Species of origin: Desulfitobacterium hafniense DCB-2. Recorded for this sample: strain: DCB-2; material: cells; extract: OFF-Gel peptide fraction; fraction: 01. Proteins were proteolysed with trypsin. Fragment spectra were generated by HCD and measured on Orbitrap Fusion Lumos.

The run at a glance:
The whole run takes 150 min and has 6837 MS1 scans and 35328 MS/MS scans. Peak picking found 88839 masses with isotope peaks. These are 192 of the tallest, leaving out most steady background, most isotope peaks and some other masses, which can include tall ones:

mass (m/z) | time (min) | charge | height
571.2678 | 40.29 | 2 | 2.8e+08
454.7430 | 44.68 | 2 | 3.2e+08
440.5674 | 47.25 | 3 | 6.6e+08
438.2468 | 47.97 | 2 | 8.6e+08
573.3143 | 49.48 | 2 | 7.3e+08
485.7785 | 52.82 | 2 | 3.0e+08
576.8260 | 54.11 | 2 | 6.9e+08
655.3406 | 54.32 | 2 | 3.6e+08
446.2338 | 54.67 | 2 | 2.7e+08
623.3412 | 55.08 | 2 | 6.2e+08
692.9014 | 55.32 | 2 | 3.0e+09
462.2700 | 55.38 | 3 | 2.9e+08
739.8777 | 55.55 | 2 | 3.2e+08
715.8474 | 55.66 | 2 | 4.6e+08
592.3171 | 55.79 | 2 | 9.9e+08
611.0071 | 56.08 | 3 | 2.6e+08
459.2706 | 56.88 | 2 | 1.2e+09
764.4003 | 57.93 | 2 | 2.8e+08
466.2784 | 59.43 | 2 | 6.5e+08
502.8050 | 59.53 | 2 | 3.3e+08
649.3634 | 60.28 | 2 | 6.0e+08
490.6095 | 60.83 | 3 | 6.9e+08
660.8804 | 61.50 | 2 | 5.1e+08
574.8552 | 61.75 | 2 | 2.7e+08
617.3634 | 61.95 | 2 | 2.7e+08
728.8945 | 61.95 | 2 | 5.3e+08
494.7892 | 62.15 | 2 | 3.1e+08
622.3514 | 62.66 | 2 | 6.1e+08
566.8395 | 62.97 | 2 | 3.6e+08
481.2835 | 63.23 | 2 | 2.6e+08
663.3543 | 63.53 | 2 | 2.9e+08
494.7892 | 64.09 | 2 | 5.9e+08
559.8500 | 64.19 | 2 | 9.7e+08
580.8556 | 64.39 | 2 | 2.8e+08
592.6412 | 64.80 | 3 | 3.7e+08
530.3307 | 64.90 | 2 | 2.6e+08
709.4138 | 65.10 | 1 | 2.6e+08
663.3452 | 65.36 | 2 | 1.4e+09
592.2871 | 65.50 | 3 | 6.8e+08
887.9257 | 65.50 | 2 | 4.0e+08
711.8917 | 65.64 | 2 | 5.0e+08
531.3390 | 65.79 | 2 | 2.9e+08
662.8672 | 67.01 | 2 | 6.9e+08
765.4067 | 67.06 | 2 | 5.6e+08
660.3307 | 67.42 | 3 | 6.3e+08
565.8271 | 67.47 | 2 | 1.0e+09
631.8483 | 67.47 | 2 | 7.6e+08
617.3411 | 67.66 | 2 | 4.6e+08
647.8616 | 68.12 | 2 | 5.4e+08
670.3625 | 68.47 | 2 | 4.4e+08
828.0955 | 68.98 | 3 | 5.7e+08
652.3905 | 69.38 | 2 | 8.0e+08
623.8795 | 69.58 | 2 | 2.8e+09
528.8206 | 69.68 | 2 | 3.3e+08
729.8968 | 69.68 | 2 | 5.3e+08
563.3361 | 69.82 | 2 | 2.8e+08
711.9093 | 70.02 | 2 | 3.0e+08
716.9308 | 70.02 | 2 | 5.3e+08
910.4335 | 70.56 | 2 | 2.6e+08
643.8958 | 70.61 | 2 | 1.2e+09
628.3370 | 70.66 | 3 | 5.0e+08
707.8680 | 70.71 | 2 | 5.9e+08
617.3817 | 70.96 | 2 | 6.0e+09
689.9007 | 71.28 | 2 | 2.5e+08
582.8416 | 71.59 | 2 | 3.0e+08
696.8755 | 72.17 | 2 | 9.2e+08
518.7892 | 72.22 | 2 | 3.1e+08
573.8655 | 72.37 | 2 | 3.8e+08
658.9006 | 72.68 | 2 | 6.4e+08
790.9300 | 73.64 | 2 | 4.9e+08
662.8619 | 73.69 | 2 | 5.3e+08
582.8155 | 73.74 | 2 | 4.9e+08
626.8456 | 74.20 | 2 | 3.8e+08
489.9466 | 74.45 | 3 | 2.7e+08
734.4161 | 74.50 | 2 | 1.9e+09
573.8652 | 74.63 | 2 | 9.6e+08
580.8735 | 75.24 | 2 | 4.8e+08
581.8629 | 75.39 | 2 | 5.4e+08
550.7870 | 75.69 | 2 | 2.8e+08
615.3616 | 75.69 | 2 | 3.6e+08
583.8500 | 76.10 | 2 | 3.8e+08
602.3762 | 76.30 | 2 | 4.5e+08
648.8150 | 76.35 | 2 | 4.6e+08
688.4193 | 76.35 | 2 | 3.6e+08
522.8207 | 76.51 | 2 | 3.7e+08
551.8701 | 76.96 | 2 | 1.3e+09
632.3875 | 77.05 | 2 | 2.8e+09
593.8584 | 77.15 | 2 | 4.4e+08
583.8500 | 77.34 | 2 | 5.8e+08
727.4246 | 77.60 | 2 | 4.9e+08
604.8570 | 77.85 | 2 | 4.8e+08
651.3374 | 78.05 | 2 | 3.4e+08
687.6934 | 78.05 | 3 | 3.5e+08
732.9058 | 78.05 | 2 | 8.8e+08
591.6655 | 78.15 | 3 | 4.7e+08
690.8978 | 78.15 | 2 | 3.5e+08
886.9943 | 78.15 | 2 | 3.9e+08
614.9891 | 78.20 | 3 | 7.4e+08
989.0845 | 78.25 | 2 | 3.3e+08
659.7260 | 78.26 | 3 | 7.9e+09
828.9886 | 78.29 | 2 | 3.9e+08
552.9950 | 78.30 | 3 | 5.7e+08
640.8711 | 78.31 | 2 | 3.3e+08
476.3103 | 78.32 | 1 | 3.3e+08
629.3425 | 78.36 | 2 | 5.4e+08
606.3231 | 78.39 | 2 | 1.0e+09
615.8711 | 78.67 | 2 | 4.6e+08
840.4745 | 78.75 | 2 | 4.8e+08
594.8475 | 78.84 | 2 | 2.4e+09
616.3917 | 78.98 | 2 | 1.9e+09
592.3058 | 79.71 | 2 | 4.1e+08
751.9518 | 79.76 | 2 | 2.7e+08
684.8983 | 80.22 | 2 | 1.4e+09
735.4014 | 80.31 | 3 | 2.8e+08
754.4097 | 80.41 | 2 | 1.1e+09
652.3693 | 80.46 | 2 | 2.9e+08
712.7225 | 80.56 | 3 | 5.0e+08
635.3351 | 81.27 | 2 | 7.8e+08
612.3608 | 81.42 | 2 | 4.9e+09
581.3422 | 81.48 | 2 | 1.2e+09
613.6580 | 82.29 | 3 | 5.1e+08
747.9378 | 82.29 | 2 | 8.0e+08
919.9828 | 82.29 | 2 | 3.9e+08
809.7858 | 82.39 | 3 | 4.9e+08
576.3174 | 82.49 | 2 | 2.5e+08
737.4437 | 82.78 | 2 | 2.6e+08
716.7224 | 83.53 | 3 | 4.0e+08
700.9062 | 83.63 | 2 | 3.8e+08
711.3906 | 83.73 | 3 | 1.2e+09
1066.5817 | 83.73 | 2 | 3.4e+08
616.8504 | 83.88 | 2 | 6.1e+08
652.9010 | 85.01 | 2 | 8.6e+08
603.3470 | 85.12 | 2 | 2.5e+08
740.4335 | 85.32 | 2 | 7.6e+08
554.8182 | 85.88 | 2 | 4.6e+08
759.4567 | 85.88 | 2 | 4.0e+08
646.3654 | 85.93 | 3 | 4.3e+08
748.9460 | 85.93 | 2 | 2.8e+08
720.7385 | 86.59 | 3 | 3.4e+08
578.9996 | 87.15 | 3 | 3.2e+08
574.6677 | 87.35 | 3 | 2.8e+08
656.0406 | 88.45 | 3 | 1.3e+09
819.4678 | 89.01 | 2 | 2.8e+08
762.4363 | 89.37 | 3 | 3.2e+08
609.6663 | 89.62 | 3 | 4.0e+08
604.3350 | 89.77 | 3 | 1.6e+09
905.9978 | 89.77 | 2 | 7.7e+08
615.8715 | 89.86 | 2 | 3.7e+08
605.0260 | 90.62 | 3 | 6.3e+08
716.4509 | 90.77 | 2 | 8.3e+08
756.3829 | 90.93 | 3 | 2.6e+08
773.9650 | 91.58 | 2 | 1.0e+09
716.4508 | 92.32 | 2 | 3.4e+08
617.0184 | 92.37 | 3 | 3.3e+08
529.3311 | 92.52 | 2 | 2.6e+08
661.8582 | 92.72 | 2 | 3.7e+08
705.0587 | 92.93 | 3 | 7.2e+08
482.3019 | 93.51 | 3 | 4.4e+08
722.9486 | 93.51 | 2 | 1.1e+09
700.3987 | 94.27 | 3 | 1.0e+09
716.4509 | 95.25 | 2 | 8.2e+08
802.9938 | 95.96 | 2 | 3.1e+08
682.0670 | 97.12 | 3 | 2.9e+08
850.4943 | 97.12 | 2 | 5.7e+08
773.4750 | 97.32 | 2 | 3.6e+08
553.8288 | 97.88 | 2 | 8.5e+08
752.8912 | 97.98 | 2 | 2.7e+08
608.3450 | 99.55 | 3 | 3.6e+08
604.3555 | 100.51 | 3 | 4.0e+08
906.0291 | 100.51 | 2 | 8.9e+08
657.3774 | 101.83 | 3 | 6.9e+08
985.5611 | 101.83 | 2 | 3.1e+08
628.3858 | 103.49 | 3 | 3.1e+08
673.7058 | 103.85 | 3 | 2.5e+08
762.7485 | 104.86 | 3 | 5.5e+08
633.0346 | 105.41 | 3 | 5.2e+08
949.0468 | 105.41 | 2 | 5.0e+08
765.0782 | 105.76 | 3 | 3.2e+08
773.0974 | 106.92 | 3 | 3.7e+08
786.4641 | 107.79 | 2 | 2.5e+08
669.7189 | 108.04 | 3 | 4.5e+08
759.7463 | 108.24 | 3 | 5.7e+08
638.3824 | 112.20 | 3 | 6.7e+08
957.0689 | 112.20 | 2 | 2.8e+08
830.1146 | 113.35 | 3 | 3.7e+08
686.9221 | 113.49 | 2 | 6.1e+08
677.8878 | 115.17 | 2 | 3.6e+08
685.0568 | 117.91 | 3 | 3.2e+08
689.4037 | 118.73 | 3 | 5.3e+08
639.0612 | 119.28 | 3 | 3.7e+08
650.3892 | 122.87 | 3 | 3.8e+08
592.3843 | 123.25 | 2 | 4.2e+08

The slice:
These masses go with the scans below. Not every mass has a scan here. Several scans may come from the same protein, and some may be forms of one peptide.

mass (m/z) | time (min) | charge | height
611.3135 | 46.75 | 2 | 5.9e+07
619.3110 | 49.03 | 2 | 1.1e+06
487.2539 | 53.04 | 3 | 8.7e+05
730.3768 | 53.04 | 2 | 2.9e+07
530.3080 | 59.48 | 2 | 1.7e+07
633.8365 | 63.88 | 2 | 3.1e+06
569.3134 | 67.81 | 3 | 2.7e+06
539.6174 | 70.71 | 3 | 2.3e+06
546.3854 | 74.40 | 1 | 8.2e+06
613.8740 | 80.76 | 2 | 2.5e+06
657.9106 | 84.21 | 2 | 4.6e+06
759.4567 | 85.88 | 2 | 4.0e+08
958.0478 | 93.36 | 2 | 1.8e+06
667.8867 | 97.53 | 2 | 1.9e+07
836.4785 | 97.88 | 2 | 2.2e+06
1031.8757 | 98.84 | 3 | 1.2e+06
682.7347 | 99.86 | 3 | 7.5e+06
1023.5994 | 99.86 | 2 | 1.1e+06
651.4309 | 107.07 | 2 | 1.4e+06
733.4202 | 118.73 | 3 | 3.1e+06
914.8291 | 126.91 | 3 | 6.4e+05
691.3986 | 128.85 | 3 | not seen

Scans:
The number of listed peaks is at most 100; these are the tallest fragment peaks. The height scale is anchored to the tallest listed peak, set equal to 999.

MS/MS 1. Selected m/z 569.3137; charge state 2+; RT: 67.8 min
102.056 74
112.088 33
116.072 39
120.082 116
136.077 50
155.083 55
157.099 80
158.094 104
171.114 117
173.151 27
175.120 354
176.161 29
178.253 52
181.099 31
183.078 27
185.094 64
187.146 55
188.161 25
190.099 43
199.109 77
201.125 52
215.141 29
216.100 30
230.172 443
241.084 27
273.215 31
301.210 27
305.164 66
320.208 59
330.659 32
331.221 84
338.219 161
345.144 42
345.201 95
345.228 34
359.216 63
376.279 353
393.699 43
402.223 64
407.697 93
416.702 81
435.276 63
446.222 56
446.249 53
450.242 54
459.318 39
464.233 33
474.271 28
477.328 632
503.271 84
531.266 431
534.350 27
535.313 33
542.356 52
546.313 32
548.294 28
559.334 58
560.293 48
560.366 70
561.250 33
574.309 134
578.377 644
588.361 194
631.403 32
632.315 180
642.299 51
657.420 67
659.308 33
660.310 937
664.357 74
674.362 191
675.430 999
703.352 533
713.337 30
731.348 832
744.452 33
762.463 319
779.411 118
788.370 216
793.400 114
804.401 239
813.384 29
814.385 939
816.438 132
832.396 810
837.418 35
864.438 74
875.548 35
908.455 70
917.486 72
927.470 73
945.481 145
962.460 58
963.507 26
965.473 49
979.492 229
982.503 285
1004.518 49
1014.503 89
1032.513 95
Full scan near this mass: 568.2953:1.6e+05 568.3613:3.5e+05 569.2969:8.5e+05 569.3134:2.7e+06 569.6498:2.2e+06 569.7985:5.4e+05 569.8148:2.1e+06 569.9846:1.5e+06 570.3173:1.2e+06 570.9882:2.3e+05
Leading candidate: (+229.16)-ASFEEAVR
Certainty: 0.55
Other possibilities: (+229.16)-ESQELFR - 0.05
Different peptides fit this precursor.
From: Stage IV sporulation protein A (Dhaf_3378, B8G2P6), if the peptide is right
Peaks accounted for under the best match: 230.172 [whole tag]; 175.120 [y1]; 120.082 [immonium F]; 793.400 [b5]; 158.094 [y1-NH3]; 664.357 [b4]; 102.056 [immonium E]; 864.438 [b6]; 837.418 [y7]; 345.228 [y3]; 535.313 [b3]; 112.088 [immonium R-NH3]; 273.215 [a1]; 474.271 [y4]; 301.210 [b1]; 963.507 [b7]

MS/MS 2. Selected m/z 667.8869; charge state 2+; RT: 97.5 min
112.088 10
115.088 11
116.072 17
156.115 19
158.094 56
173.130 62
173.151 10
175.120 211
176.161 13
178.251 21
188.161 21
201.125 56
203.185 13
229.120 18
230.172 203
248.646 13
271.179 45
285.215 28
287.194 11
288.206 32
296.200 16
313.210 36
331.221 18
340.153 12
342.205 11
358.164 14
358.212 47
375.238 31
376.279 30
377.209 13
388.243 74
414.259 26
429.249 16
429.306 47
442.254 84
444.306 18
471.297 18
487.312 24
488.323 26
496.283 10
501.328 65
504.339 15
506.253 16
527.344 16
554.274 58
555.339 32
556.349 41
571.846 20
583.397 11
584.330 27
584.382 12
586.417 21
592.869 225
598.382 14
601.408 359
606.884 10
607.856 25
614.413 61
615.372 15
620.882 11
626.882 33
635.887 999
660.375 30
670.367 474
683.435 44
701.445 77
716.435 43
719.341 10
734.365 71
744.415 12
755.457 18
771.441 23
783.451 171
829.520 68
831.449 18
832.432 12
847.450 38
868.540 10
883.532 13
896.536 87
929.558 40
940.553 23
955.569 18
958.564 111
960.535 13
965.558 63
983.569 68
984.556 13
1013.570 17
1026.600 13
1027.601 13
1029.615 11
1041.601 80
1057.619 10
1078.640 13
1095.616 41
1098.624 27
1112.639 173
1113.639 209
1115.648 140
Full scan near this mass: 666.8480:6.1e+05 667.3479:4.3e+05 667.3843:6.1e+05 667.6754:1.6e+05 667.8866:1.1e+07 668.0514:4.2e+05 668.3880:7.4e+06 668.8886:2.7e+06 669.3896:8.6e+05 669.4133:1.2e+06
Leading candidate: (+229.16)-M(+15.99)EIDILSLR
Certainty: 0.99
From: Uncharacterized protein (Dhaf_2216, B8FSN8)
Peaks accounted for: 635.887 [precursor-CH4SO^2]; 670.367 [b4-CH4SO]; 601.408 [y5]; 175.120 [y1]; 230.172 [whole tag]; 783.451 [b5-CH4SO]; 958.564 [y8]; 896.536 [b6-CH4SO]; 442.254 [b2-CH4SO]; 734.365 [b4]; 983.569 [b7-CH4SO]; 829.520 [y7]; 158.094 [y1-NH3]; 358.212 [y3-NH3]; 271.179 [y2-NH3]; 716.435 [y6]; 847.450 [b5]; 288.206 [y2]; 555.339 [b3-CH4SO]; 375.238 [y3]; 488.323 [y4]; 940.553 [y8-H2O]; 471.297 [y4-NH3]; 506.253 [b2]; 358.164 [EID internal]; 960.535 [b6]; 377.209 [b1]; 340.153 [EID-H2O internal]; 584.382 [y5-NH3]; 342.205 [IDI internal]; 583.397 [y5-H2O]; 112.088 [immonium R-NH3]

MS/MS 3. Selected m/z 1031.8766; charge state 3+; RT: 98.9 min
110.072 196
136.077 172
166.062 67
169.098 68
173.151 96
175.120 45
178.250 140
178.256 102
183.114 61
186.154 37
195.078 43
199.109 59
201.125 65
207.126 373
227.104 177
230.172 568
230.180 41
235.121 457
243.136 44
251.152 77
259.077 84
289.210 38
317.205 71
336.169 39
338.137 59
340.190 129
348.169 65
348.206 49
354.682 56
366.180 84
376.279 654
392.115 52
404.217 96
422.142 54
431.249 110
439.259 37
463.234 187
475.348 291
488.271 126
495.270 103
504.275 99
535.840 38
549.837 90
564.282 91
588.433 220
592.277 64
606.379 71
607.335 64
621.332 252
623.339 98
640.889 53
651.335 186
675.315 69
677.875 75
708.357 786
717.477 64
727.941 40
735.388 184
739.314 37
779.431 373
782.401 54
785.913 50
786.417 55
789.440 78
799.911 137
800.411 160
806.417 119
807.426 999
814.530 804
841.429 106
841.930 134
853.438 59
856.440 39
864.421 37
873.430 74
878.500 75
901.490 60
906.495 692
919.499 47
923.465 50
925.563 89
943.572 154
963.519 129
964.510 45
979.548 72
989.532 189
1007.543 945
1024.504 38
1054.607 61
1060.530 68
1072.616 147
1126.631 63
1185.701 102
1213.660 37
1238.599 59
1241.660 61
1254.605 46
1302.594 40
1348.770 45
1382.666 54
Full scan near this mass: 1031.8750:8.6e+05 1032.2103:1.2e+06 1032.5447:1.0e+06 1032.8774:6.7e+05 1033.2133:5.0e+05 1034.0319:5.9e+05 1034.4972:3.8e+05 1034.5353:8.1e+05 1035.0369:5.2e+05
Leading candidate: (+229.16)-SNGYGVVTPHLDEM(+15.99)YLEEPELVK(+229.16)
Certainty: 0.99
From: Stage IV sporulation protein A (Dhaf_3378, B8G2P6)
Peaks accounted for: 807.426 [b6]; 1007.543 [b8]; 814.530 [y5]; 708.357 [b5]; 906.495 [b7]; 376.279 [y1]; 230.172 [whole tag]; 235.121 [PH internal]; 207.126 [PH-CO internal]; 779.431 [a6]; 475.348 [y2]; 621.332 [b10^2]; 588.433 [y3]; 110.072 [immonium H]; 989.532 [b8-H2O]; 463.234 [PHLD internal]; 651.335 [b4]; 735.388 [b12^2]; 227.104 [EP internal]; 136.077 [immonium Y]; 800.411 [b13^2+i]; 943.572 [y6]; 1072.616 [y7]; 799.911 [b13^2]; 340.190 [PEL internal]; 488.271 [b3]; 431.249 [b2]; 1185.701 [y8]; 623.339 [a4]; 925.563 [y6-H2O]; 366.180 [HLD internal]; 251.152 [HL internal]; 878.500 [a7]; 677.875 [b11^2]; 873.430 [b14^2]; 979.548 [a8]; 317.205 [b1]; 201.125 [VT internal]; 717.477 [y4]; 592.277 [PHLDE internal]; 1054.607 [y7-H2O]; 183.114 [VT-H2O internal]; 1241.660 [b10]; 199.109 [TP internal]; 392.115 [DEM(+15.99) internal]; 348.206 [PHL internal]; 1348.770 [y9]; 243.136 [LE internal]; 336.169 [TPH internal]; 289.210 [a1]; 1213.660 [a10]; 864.421 [b14-H2O^2]; 739.314 [PHLDEM(+15.99) internal]; 439.259 [PELV internal]

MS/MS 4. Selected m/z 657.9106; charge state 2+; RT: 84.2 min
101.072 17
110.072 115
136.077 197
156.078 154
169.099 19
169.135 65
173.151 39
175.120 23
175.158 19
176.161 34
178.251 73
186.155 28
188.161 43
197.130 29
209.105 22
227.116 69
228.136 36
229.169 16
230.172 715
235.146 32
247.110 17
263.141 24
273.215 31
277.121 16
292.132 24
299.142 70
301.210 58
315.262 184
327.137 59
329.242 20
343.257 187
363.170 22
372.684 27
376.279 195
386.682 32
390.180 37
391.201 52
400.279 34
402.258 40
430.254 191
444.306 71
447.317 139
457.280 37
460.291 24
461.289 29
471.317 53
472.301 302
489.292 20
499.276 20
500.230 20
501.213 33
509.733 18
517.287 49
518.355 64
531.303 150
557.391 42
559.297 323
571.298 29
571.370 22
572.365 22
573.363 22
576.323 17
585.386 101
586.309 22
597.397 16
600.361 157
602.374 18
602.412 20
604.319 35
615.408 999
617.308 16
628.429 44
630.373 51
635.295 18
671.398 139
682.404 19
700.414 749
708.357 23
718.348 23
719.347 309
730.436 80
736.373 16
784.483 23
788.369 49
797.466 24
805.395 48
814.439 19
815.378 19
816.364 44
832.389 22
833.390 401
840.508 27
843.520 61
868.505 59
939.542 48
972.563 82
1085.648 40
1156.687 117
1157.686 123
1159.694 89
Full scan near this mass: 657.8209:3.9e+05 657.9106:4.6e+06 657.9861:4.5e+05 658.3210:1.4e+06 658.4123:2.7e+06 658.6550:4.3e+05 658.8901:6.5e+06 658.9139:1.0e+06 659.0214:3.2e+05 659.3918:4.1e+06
Leading candidate: (+229.16)-IELDPAAK(+229.16)
Certainty: 0.99
From: MFS transporter (Dhaf_4648, B8FXP6)
Peaks accounted for: 615.408 [y4]; 700.414 [b4]; 230.172 [whole tag]; 472.301 [b2]; 376.279 [y1]; 343.257 [b1]; 315.262 [a1]; 447.317 [y2]; 585.386 [b3]; 972.563 [y7]; 730.436 [y5]; 444.306 [a2]; 518.355 [y3]; 843.520 [y6]; 868.505 [b6]; 939.542 [b7]; 557.391 [a3]; 840.508 [a6]; 797.466 [b5]; 682.404 [b4-H2O]; 597.397 [y4-H2O]

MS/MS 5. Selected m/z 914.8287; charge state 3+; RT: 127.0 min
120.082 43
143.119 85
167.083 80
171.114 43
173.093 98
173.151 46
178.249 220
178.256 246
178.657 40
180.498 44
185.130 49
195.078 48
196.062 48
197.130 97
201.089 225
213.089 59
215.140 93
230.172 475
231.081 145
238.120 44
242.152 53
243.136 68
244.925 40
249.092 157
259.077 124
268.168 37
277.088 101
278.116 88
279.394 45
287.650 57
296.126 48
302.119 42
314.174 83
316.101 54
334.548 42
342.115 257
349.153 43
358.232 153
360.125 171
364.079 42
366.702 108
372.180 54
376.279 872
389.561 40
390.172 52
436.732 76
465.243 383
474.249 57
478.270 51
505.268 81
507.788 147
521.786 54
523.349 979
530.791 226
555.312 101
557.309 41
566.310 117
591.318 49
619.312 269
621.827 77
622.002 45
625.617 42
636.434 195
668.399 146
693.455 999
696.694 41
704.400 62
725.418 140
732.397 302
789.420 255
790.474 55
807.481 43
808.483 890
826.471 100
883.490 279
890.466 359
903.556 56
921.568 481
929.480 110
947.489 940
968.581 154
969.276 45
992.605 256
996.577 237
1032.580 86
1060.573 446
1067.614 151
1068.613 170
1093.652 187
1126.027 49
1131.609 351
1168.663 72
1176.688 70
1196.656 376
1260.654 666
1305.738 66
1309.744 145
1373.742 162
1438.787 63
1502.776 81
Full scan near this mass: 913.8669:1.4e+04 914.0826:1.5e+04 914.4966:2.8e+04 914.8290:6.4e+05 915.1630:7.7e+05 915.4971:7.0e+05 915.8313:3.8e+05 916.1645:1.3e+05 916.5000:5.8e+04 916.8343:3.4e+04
Leading candidate: (+229.16)-QM(+15.99)NLGTGIAEIEM(+15.99)TAIDGLFK(+229.16)
Certainty: 0.99
From: Stage IV sporulation protein A (Dhaf_3378, B8G2P6)
Peaks accounted for: 693.455 [y4]; 523.349 [y2]; 947.489 [b7]; 808.483 [y5]; 376.279 [y1]; 1260.654 [b10]; 921.568 [y6]; 230.172 [whole tag]; 1060.573 [b8]; 1196.656 [b10-CH4SO]; 890.466 [b6]; 1131.609 [b9]; 732.397 [b4]; 883.490 [b7-CH4SO]; 619.312 [b3]; 992.605 [y7]; 789.420 [b5]; 996.577 [b8-CH4SO]; 201.089 [AE internal]; 636.434 [y3]; 1093.652 [y8]; 1068.613 [b9-CH4SO+i]; 1373.742 [b11]; 249.092 [M(+15.99)T internal]; 358.232 [b1]; 1067.614 [b9-CH4SO]; 668.399 [b4-CH4SO]; 231.081 [M(+15.99)T-H2O internal]; 1309.744 [b11-CH4SO]; 725.418 [b5-CH4SO]; 259.077 [EM(+15.99)-H2O internal]; 929.480 [b7-H2O]; 555.312 [b3-CH4SO]; 277.088 [EM(+15.99) internal]; 826.471 [b6-CH4SO]; 173.093 [TA internal]; 215.140 [EI-CO internal]; 1032.580 [a8]; 143.119 [LG-CO internal]; 314.174 [IAE internal]; 505.268 [b2]; 1502.776 [b12]; 1176.688 [y9-CH4SO]; 243.136 [EI internal]; 1305.738 [y10-CH4SO]; 1438.787 [b12-CH4SO]; 704.400 [a4]; 903.556 [y6-H2O]; 790.474 [y5-H2O]; 372.180 [EIE internal]; 242.152 [GIA internal]; 390.172 [IEM(+15.99) internal]; 591.318 [a3]; 185.130 [IA internal]; 171.114 [LG internal]; 120.082 [immonium F]

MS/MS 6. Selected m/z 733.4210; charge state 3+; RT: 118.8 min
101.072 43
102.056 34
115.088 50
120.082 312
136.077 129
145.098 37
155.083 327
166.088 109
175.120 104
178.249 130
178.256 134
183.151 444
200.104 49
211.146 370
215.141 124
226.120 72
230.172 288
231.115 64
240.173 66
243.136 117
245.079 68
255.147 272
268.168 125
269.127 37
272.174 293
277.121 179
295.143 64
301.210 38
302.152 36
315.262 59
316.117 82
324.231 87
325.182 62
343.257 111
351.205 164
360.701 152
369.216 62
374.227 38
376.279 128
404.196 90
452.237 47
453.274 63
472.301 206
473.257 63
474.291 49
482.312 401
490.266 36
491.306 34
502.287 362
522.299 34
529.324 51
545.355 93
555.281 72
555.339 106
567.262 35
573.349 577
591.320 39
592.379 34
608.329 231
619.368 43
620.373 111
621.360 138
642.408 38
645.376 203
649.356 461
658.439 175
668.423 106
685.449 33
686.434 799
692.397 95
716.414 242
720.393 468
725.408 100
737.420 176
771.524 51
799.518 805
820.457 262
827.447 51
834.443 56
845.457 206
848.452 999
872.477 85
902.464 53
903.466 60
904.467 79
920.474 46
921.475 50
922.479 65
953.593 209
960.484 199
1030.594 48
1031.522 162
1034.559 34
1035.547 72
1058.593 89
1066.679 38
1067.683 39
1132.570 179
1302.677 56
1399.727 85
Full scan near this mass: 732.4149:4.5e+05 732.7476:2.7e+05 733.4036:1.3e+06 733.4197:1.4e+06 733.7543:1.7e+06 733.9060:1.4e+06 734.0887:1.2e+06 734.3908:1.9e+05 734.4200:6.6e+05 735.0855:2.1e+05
Leading candidate: (+229.16)-LETILPGLTADEAYPIPR
Certainty: 0.99
From: Ferredoxin (Dhaf_3403, B8FPI9)
Peaks accounted for: 799.518 [b5]; 686.434 [b4]; 573.349 [b3]; 482.312 [y4]; 272.174 [y2]; 230.172 [whole tag]; 255.147 [y2-NH3]; 716.414 [y6]; 953.593 [b7]; 845.457 [y7]; 472.301 [b2]; 645.376 [y5]; 960.484 [y8]; 1132.570 [y10]; 658.439 [a4]; 1031.522 [y9]; 136.077 [immonium Y]; 268.168 [LPG internal]; 343.257 [b1]; 555.339 [b3-H2O]; 668.423 [b4-H2O]; 175.120 [y1]; 545.355 [a3]; 324.231 [ILP internal]; 1399.727 [y13]; 316.117 [ADE internal]; 555.281 [PGLTAD internal]; 369.216 [PGLT internal]; 315.262 [a1]; 1302.677 [y12]; 827.447 [y7-H2O]; 771.524 [a5]; 1067.683 [b8+i]; 1066.679 [b8]; 102.056 [immonium E]

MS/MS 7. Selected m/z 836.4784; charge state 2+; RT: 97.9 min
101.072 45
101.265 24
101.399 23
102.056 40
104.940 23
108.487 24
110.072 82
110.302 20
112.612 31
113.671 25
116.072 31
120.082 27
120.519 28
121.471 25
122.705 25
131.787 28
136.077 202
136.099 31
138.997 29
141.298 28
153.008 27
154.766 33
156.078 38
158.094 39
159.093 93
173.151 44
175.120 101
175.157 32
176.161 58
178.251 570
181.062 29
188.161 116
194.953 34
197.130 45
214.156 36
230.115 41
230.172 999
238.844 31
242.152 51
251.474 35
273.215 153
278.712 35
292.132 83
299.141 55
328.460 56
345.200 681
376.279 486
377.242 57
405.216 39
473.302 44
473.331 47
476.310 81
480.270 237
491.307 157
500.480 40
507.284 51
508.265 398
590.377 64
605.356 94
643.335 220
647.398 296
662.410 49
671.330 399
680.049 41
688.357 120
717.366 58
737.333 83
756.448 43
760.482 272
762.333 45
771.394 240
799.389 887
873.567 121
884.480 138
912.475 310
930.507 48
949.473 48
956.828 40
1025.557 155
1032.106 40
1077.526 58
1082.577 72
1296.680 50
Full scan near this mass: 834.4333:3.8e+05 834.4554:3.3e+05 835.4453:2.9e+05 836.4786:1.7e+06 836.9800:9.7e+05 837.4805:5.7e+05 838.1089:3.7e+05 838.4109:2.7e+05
Leading candidate: (+229.16)-DYYQILGVDK(+229.16)
Certainty: 0.99
From: Chaperone DnaJ domain protein (Dhaf_2533, B8FUE6)
Peaks accounted for: 230.172 [whole tag]; 799.389 [b4]; 345.200 [b1]; 376.279 [y1]; 671.330 [b3]; 508.265 [b2]; 912.475 [b5]; 647.398 [y4]; 760.482 [y5]; 771.394 [a4]; 480.270 [a2]; 643.335 [a3]; 136.077 [immonium Y]; 491.307 [y2]; 1025.557 [b6]; 884.480 [a5]; 873.567 [y6]; 292.132 [YQ internal]; 1082.577 [b7]; 590.377 [y3]; 242.152 [QI internal]; 1296.680 [b9]; 101.072 [immonium Q]; 405.216 [YQI internal]; 214.156 [QI-CO internal]

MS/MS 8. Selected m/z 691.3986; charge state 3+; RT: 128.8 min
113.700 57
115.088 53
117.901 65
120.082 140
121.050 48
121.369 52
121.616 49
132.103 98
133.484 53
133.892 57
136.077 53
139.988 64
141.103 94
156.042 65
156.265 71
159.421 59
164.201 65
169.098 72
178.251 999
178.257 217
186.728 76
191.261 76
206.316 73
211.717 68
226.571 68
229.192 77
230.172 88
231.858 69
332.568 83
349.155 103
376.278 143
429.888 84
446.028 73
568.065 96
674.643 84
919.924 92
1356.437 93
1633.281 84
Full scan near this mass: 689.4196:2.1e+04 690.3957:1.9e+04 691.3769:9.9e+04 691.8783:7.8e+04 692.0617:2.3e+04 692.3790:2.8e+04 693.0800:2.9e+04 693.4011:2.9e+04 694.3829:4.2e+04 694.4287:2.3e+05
Leading candidate: unknown

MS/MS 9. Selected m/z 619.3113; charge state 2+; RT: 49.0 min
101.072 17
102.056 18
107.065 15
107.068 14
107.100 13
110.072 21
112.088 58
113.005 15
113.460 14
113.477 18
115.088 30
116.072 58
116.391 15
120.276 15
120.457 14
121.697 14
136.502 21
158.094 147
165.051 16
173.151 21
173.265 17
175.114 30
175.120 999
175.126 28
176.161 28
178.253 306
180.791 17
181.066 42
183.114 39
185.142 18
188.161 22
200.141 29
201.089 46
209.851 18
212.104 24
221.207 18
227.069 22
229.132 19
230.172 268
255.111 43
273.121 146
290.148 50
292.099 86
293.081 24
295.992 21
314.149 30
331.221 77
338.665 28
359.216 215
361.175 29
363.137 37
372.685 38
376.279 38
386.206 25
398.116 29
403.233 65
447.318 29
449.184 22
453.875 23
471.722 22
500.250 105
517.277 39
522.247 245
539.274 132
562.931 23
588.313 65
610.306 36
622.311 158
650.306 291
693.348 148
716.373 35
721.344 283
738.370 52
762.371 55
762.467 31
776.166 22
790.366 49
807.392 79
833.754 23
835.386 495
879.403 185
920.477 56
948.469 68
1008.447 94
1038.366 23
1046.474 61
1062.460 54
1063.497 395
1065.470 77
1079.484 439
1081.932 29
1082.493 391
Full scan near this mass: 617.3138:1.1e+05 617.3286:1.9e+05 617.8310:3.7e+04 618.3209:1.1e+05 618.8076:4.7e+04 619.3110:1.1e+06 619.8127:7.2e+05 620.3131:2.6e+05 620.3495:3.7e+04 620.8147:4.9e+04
Leading candidate: (+229.16)-EM(+31.99)QANLDR
Certainty: 0.90
From: Uncharacterized protein (Dhaf_2216, B8FSN8)
Peaks accounted for: 175.120 [y1]; 835.386 [b5]; 1063.497 [b7]; 650.306 [b3]; 721.344 [b4]; 230.172 [whole tag]; 522.247 [b2]; 359.216 [b1]; 879.403 [y7]; 622.311 [a3]; 693.348 [a4]; 158.094 [y1-NH3]; 273.121 [y2-NH3]; 500.250 [y4-NH3]; 292.099 [M(+31.99)Q internal]; 807.392 [a5]; 331.221 [a1]; 948.469 [b6]; 588.313 [y5]; 403.233 [y3]; 1046.474 [b7-NH3]; 112.088 [immonium R-NH3]; 920.477 [a6]; 290.148 [y2]; 517.277 [y4]; 363.137 [M(+31.99)QA internal]; 610.306 [precursor-H2O^2]; 716.373 [y6]; 314.149 [QAN internal]; 386.206 [y3-NH3]; 102.056 [immonium E]; 101.072 [immonium Q]

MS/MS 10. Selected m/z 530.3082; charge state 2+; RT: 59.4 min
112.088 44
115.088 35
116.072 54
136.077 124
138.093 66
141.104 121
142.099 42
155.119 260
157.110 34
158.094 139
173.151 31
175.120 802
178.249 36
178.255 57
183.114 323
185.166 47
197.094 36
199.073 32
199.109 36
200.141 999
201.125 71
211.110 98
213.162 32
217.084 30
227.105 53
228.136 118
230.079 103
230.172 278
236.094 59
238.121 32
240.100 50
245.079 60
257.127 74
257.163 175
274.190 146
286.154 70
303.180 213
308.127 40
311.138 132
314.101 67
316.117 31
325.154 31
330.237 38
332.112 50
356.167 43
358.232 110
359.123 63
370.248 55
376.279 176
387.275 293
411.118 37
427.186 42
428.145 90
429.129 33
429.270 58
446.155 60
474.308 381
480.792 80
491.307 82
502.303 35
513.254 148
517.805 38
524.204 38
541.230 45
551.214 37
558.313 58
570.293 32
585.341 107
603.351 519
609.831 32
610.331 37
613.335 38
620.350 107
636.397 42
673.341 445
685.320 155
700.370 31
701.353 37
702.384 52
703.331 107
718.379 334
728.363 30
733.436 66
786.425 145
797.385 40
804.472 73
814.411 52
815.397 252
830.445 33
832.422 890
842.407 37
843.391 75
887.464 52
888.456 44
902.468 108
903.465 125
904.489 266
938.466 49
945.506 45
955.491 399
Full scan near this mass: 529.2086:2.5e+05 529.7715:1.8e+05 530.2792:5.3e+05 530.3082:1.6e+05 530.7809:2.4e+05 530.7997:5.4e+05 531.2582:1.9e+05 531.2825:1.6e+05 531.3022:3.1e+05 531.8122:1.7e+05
Leading candidate: (+229.16)-QAEDLVR
Certainty: 0.99
From: Stage IV sporulation protein A (Dhaf_3378, B8G2P6)
Peaks accounted for: 175.120 [y1]; 673.341 [b4]; 387.275 [y3]; 230.172 [whole tag]; 257.163 [y2-NH3]; 274.190 [y2]; 786.425 [b5]; 158.094 [y1-NH3]; 358.232 [b1]; 429.270 [b2]; 558.313 [b3]; 370.248 [y3-NH3]; 702.384 [y6]; 112.088 [immonium R-NH3]; 613.335 [y5-H2O]; 330.237 [a1]; 502.303 [y4]; 157.110 [y1-H2O]; 316.117 [AED internal]

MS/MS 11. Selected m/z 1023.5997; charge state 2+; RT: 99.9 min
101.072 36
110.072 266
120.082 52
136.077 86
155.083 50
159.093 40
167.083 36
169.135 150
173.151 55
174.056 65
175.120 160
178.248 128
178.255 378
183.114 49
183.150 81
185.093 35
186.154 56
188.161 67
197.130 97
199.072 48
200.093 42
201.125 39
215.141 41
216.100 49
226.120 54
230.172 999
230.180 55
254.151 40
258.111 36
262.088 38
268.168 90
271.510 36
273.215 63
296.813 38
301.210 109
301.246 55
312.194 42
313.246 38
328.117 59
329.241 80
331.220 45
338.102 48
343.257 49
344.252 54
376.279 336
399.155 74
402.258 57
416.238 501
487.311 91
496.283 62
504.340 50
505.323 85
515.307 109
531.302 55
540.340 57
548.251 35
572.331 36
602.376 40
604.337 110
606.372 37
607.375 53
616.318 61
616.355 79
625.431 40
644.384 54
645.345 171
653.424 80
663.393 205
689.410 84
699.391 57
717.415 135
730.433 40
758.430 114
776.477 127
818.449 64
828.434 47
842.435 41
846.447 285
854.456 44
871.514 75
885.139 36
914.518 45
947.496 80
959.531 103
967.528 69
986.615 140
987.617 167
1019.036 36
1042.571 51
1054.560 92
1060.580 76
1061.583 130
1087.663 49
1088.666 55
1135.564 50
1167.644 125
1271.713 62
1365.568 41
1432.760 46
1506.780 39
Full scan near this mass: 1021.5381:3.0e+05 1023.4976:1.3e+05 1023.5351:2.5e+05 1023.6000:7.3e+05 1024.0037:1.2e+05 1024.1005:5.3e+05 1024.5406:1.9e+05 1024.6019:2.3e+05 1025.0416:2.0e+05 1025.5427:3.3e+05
Leading candidate: (+229.16)-ADVTTEITPLIGTEK(+229.16)
Certainty: 0.99
From: Stage IV sporulation protein A (Dhaf_3378, B8G2P6)
Peaks accounted for: 230.172 [whole tag]; 416.238 [b2]; 376.279 [y1]; 846.447 [b6]; 663.393 [y4]; 987.617 [y7+i]; 986.615 [y7]; 776.477 [y5]; 515.307 [b3]; 301.210 [b1]; 959.531 [b7]; 487.311 [a3]; 505.323 [y2]; 616.355 [b4]; 1060.580 [b8]; 818.449 [a6]; 273.215 [a1]; 699.391 [b5-H2O]; 1088.666 [y8+i]; 1042.571 [b8-H2O]; 1087.663 [y8]; 828.434 [b6-H2O]; 312.194 [ITP internal]; 606.372 [y3]

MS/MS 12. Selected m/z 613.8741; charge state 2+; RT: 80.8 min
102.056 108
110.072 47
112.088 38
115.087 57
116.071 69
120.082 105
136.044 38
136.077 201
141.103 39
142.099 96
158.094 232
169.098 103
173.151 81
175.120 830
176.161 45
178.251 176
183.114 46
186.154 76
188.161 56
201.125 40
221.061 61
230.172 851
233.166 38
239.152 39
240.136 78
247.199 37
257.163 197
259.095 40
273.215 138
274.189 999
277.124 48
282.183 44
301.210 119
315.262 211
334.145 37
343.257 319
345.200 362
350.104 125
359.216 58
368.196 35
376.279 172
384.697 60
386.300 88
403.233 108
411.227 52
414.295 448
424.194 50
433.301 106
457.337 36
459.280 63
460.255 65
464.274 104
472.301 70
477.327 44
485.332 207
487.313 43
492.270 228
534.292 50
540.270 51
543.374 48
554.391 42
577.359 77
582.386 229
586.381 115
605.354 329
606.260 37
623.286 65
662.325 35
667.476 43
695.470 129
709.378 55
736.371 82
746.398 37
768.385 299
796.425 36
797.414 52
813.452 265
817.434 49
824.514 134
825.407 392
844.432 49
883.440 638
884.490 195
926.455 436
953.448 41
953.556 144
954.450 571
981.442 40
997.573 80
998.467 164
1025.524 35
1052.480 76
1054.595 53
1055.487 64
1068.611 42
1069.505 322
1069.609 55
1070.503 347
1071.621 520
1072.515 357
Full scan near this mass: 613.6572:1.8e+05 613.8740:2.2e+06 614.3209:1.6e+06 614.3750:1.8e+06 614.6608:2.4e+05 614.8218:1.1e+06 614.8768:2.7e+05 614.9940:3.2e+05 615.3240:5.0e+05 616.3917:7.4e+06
Leading candidate: (+229.16)-LAPAIEEVR
Certainty: 0.99
From: Stage IV sporulation protein A (Dhaf_3378, B8G2P6)
Peaks accounted for: 274.189 [y2]; 230.172 [whole tag]; 175.120 [y1]; 414.295 [b2]; 605.354 [precursor-NH3^2]; 343.257 [b1]; 813.452 [y7]; 158.094 [y1-NH3]; 582.386 [b4]; 315.262 [a1]; 257.163 [y2-NH3]; 884.490 [y8]; 953.556 [b7]; 824.514 [b6]; 695.470 [b5]; 102.056 [immonium E]; 403.233 [y3]; 386.300 [a2]; 240.136 [APA internal]; 411.227 [PAIE internal]; 540.270 [PAIEE internal]; 282.183 [PAI internal]; 667.476 [a5]; 554.391 [a4]; 112.088 [immonium R-NH3]; 796.425 [y7-NH3]

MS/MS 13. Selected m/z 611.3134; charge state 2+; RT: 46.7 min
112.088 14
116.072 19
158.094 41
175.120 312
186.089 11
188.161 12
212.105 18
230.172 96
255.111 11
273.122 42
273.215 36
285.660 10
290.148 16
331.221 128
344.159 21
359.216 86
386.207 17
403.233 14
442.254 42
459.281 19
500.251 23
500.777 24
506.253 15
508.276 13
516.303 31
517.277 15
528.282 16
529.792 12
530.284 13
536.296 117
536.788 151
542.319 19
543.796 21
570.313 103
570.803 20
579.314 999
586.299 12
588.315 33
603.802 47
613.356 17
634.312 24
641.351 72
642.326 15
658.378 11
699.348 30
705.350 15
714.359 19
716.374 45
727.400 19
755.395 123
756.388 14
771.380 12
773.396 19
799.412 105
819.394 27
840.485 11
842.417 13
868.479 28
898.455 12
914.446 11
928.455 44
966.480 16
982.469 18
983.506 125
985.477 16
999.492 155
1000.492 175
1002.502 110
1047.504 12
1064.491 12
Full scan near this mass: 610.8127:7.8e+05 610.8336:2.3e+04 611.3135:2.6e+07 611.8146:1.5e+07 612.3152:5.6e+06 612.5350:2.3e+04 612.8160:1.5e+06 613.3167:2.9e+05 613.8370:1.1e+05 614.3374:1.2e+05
Against scan 9, the neutral mass is about 16.00 Da lighter. The peaks in common include that scan's b1, y1, y2, y3, y4, y5 and y6. Shifted by that mass: scan 9's b2 to 506.253, b3 to 634.312, b4 to 705.350, b5 to 819.394, b7 to 1047.504.
Leading candidate: (+229.16)-EM(+15.99)QANLDR
Certainty: 0.99
From: Uncharacterized protein (Dhaf_2216, B8FSN8)
Peaks accounted for: 579.314 [precursor-CH4SO^2]; 175.120 [y1]; 331.221 [a1]; 983.506 [b7-CH4SO]; 755.395 [b5-CH4SO]; 799.412 [y7-CH4SO]; 570.313 [b3-CH4SO]; 230.172 [whole tag]; 359.216 [b1]; 641.351 [b4-CH4SO]; 716.374 [y6]; 273.122 [y2-NH3]; 442.254 [b2-CH4SO]; 158.094 [y1-NH3]; 588.315 [y5]; 699.348 [y6-NH3]; 868.479 [b6-CH4SO]; 819.394 [b5]; 634.312 [b3]; 500.251 [y4-NH3]; 386.207 [y3-NH3]; 290.148 [y2]; 506.253 [b2]; 517.277 [y4]; 705.350 [b4]; 112.088 [immonium R-NH3]; 403.233 [y3]; 1047.504 [b7]

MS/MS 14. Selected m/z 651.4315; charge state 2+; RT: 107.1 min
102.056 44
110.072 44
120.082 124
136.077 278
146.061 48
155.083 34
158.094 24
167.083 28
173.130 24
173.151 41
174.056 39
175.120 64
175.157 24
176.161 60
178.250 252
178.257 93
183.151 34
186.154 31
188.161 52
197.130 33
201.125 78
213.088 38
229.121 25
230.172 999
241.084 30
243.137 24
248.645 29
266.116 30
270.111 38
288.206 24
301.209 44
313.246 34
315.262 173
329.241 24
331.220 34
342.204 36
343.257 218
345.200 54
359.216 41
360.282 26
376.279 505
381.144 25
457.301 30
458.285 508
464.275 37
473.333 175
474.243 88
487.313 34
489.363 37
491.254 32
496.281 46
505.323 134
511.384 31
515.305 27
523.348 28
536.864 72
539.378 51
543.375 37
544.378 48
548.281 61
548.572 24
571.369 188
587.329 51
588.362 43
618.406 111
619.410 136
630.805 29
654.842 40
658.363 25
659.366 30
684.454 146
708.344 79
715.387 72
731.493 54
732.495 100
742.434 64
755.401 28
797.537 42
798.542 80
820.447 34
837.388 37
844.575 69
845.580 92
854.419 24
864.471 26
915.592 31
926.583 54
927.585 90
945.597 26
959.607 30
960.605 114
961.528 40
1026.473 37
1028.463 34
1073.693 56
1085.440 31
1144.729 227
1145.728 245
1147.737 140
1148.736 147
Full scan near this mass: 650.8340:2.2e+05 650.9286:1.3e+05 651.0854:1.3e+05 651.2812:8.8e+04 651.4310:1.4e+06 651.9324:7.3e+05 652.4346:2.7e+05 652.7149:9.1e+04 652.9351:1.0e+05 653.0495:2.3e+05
Leading candidate: (+229.16)-LDIILEK(+229.16)
Certainty: 0.99
From: Uncharacterized protein (Dhaf_2216, B8FSN8)
Peaks accounted for: 230.172 [whole tag]; 458.285 [b2]; 376.279 [y1]; 343.257 [b1]; 571.369 [b3]; 315.262 [a1]; 684.454 [b4]; 505.323 [y2]; 618.406 [y3]; 844.575 [y5]; 731.493 [y4]; 926.583 [b6]; 102.056 [immonium E]; 797.537 [b5]; 543.375 [a3]; 342.204 [DII internal]; 487.313 [y2-H2O]; 959.607 [y6]

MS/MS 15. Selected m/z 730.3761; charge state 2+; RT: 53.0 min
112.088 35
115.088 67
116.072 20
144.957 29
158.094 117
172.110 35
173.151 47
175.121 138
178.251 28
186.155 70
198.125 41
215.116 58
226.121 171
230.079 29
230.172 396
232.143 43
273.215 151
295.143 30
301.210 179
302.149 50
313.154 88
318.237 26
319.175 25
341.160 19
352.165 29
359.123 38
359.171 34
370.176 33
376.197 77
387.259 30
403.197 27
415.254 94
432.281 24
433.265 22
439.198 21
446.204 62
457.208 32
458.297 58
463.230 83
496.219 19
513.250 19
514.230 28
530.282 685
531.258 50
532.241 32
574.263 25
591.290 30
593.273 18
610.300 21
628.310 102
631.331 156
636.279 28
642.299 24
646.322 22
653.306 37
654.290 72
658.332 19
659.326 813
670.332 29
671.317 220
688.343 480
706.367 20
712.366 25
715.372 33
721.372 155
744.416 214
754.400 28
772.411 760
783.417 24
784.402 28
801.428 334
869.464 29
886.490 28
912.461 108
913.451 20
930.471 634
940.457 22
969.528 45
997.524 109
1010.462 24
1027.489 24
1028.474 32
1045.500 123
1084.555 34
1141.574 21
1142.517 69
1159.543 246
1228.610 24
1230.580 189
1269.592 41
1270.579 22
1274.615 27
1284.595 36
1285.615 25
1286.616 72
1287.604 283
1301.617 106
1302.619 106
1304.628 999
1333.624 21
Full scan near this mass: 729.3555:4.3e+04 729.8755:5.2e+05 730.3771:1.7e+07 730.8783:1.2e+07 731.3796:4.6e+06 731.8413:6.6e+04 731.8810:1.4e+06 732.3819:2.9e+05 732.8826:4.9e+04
Leading candidate: (+229.16)-ANDELPQSGSGR
Certainty: 0.99
From: Stage IV sporulation protein A (Dhaf_3378, B8G2P6)
Peaks accounted for: 659.326 [b4]; 772.411 [b5]; 530.282 [b3]; 930.471 [y9]; 688.343 [y7]; 230.172 [whole tag]; 801.428 [y8]; 1159.543 [y11]; 671.317 [y7-NH3]; 744.416 [a5]; 301.210 [b1]; 226.121 [PQ internal]; 631.331 [a4]; 721.372 [precursor-H2O^2]; 273.215 [a1]; 175.121 [y1]; 1045.500 [y10]; 158.094 [y1-NH3]; 997.524 [b7]; 912.461 [y9-H2O]; 415.254 [b2]; 313.154 [PQS internal]; 463.230 [y5]; 376.197 [y4]; 1142.517 [y11-NH3]; 446.204 [y5-NH3]; 215.116 [y2-NH3]; 302.149 [y3-NH3]; 969.528 [a7]; 232.143 [y2]; 198.125 [PQ-CO internal]; 359.123 [NDE internal]; 112.088 [immonium R-NH3]; 1084.555 [b8]; 359.171 [y4-NH3]; 370.176 [PQSG internal]; 1028.474 [y10-NH3]; 457.208 [PQSGS internal]; 591.290 [y6]; 295.143 [PQS-H2O internal]; 387.259 [a2]; 670.332 [y7-H2O]; 230.079 [ND internal]; 869.464 [b6]; 754.400 [b5-H2O]; 784.402 [y8-NH3]; 514.230 [PQSGSG internal]; 319.175 [y3]; 574.263 [y6-NH3]; 642.299 [b4-NH3]; 783.417 [y8-H2O]; 1027.489 [y10-H2O]; 1228.610 [b10]; 1141.574 [b9]; 913.451 [y9-NH3]; 513.250 [b3-NH3]

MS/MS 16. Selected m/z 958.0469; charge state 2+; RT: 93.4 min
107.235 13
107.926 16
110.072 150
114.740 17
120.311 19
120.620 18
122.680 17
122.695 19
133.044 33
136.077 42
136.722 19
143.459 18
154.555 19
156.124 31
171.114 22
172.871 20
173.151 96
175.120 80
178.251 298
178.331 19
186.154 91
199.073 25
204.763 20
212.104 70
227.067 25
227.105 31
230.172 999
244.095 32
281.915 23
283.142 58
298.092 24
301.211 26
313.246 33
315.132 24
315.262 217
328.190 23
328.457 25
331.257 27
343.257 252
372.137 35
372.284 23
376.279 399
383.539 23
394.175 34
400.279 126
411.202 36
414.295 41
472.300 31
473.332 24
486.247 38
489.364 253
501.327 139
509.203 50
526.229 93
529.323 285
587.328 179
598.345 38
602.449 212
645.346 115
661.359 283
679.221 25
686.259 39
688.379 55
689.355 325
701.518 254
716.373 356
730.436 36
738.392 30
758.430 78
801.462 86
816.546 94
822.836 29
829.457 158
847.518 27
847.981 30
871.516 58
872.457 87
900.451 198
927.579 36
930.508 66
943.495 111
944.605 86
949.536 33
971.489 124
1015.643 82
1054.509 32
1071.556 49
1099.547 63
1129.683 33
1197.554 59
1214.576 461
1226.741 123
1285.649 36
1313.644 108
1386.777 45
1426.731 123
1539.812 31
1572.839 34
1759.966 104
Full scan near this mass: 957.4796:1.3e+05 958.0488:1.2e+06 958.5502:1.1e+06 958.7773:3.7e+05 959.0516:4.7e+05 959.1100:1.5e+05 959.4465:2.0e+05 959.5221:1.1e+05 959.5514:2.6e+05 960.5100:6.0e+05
Leading candidate: (+229.16)-LGEC(+57.02)PNAQDVLLK(+229.16)
Certainty: 0.99
From: Stage IV sporulation protein A (Dhaf_3378, B8G2P6)
Peaks accounted for: 230.172 [whole tag]; 1214.576 [b9]; 376.279 [y1]; 689.355 [b4]; 529.323 [b3]; 661.359 [a4]; 701.518 [y4]; 489.364 [y2]; 343.257 [b1]; 315.262 [a1]; 602.449 [y3]; 900.451 [b6]; 501.327 [a3]; 400.279 [b2]; 971.489 [b7]; 1426.731 [b11]; 1226.741 [y9]; 943.495 [a7]; 1313.644 [b10]; 816.546 [y5]; 526.229 [PNAQD internal]; 872.457 [a6]; 944.605 [y6]; 1015.643 [y7]; 212.104 [PN internal]; 1099.547 [b8]; 1197.554 [b9-NH3]; 283.142 [PNA internal]; 1071.556 [a8]; 1386.777 [y10]; 927.579 [y6-NH3]; 411.202 [PNAQ internal]; 1285.649 [a10]; 372.137 [C(+57.02)PN internal]; 1572.839 [y12]; 133.044 [immonium C(cam)]; 1129.683 [y8]; 949.536 [precursor-NH3^2]; 244.095 [QD internal]; 1539.812 [b12]; 315.132 [AQD internal]; 372.284 [a2]; 328.190 [DVL internal]

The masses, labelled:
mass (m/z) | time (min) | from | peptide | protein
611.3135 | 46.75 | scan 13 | (+229.16)-EM(+15.99)QANLDR | Uncharacterized protein (B8FSN8)
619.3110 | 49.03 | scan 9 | (+229.16)-EM(+31.99)QANLDR | Uncharacterized protein (B8FSN8)
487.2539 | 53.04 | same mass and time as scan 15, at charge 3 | (+229.16)-ANDELPQSGSGR | Stage IV sporulation protein A (B8G2P6)
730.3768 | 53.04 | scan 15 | (+229.16)-ANDELPQSGSGR | Stage IV sporulation protein A (B8G2P6)
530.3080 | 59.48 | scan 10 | (+229.16)-QAEDLVR | Stage IV sporulation protein A (B8G2P6)
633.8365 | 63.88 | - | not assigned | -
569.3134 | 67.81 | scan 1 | (+229.16)-ASFEEAVR (uncertain) | Stage IV sporulation protein A (B8G2P6), if the peptide is right
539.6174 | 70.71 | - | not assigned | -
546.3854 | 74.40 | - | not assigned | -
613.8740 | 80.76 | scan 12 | (+229.16)-LAPAIEEVR | Stage IV sporulation protein A (B8G2P6)
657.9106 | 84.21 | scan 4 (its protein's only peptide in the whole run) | (+229.16)-IELDPAAK(+229.16) | MFS transporter (B8FXP6) (rests on one peptide)
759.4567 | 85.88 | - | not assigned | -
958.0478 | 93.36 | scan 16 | (+229.16)-LGEC(+57.02)PNAQDVLLK(+229.16) | Stage IV sporulation protein A (B8G2P6)
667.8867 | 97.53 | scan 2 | (+229.16)-M(+15.99)EIDILSLR | Uncharacterized protein (B8FSN8)
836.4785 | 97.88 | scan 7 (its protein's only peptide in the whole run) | (+229.16)-DYYQILGVDK(+229.16) | Chaperone DnaJ domain protein (B8FUE6) (rests on one peptide)
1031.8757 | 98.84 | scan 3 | (+229.16)-SNGYGVVTPHLDEM(+15.99)YLEEPELVK(+229.16) | Stage IV sporulation protein A (B8G2P6)
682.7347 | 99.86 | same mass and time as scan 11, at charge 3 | (+229.16)-ADVTTEITPLIGTEK(+229.16) | Stage IV sporulation protein A (B8G2P6)
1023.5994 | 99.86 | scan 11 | (+229.16)-ADVTTEITPLIGTEK(+229.16) | Stage IV sporulation protein A (B8G2P6)
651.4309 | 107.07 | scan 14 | (+229.16)-LDIILEK(+229.16) | Uncharacterized protein (B8FSN8)
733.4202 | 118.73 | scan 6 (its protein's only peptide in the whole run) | (+229.16)-LETILPGLTADEAYPIPR | Ferredoxin (B8FPI9) (rests on one peptide)
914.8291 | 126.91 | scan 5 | (+229.16)-QM(+15.99)NLGTGIAEIEM(+15.99)TAIDGLFK(+229.16) | Stage IV sporulation protein A (B8G2P6)
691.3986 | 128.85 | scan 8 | not assigned | -

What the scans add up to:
- Scans 2, 9, 13 and 14: 3 peptides of Uncharacterized protein (Dhaf_2216, B8FSN8). These scans cover residues 4-10 and 34-50 of its 80 residues.
- Scans 3, 5, 10, 11, 12, 15 and 16: 7 peptides of Stage IV sporulation protein A (Dhaf_3378, B8G2P6). These scans cover residues 55-66, 288-321, 355-386 and 407-428 of its 494 residues. Scan 1 may belong here too.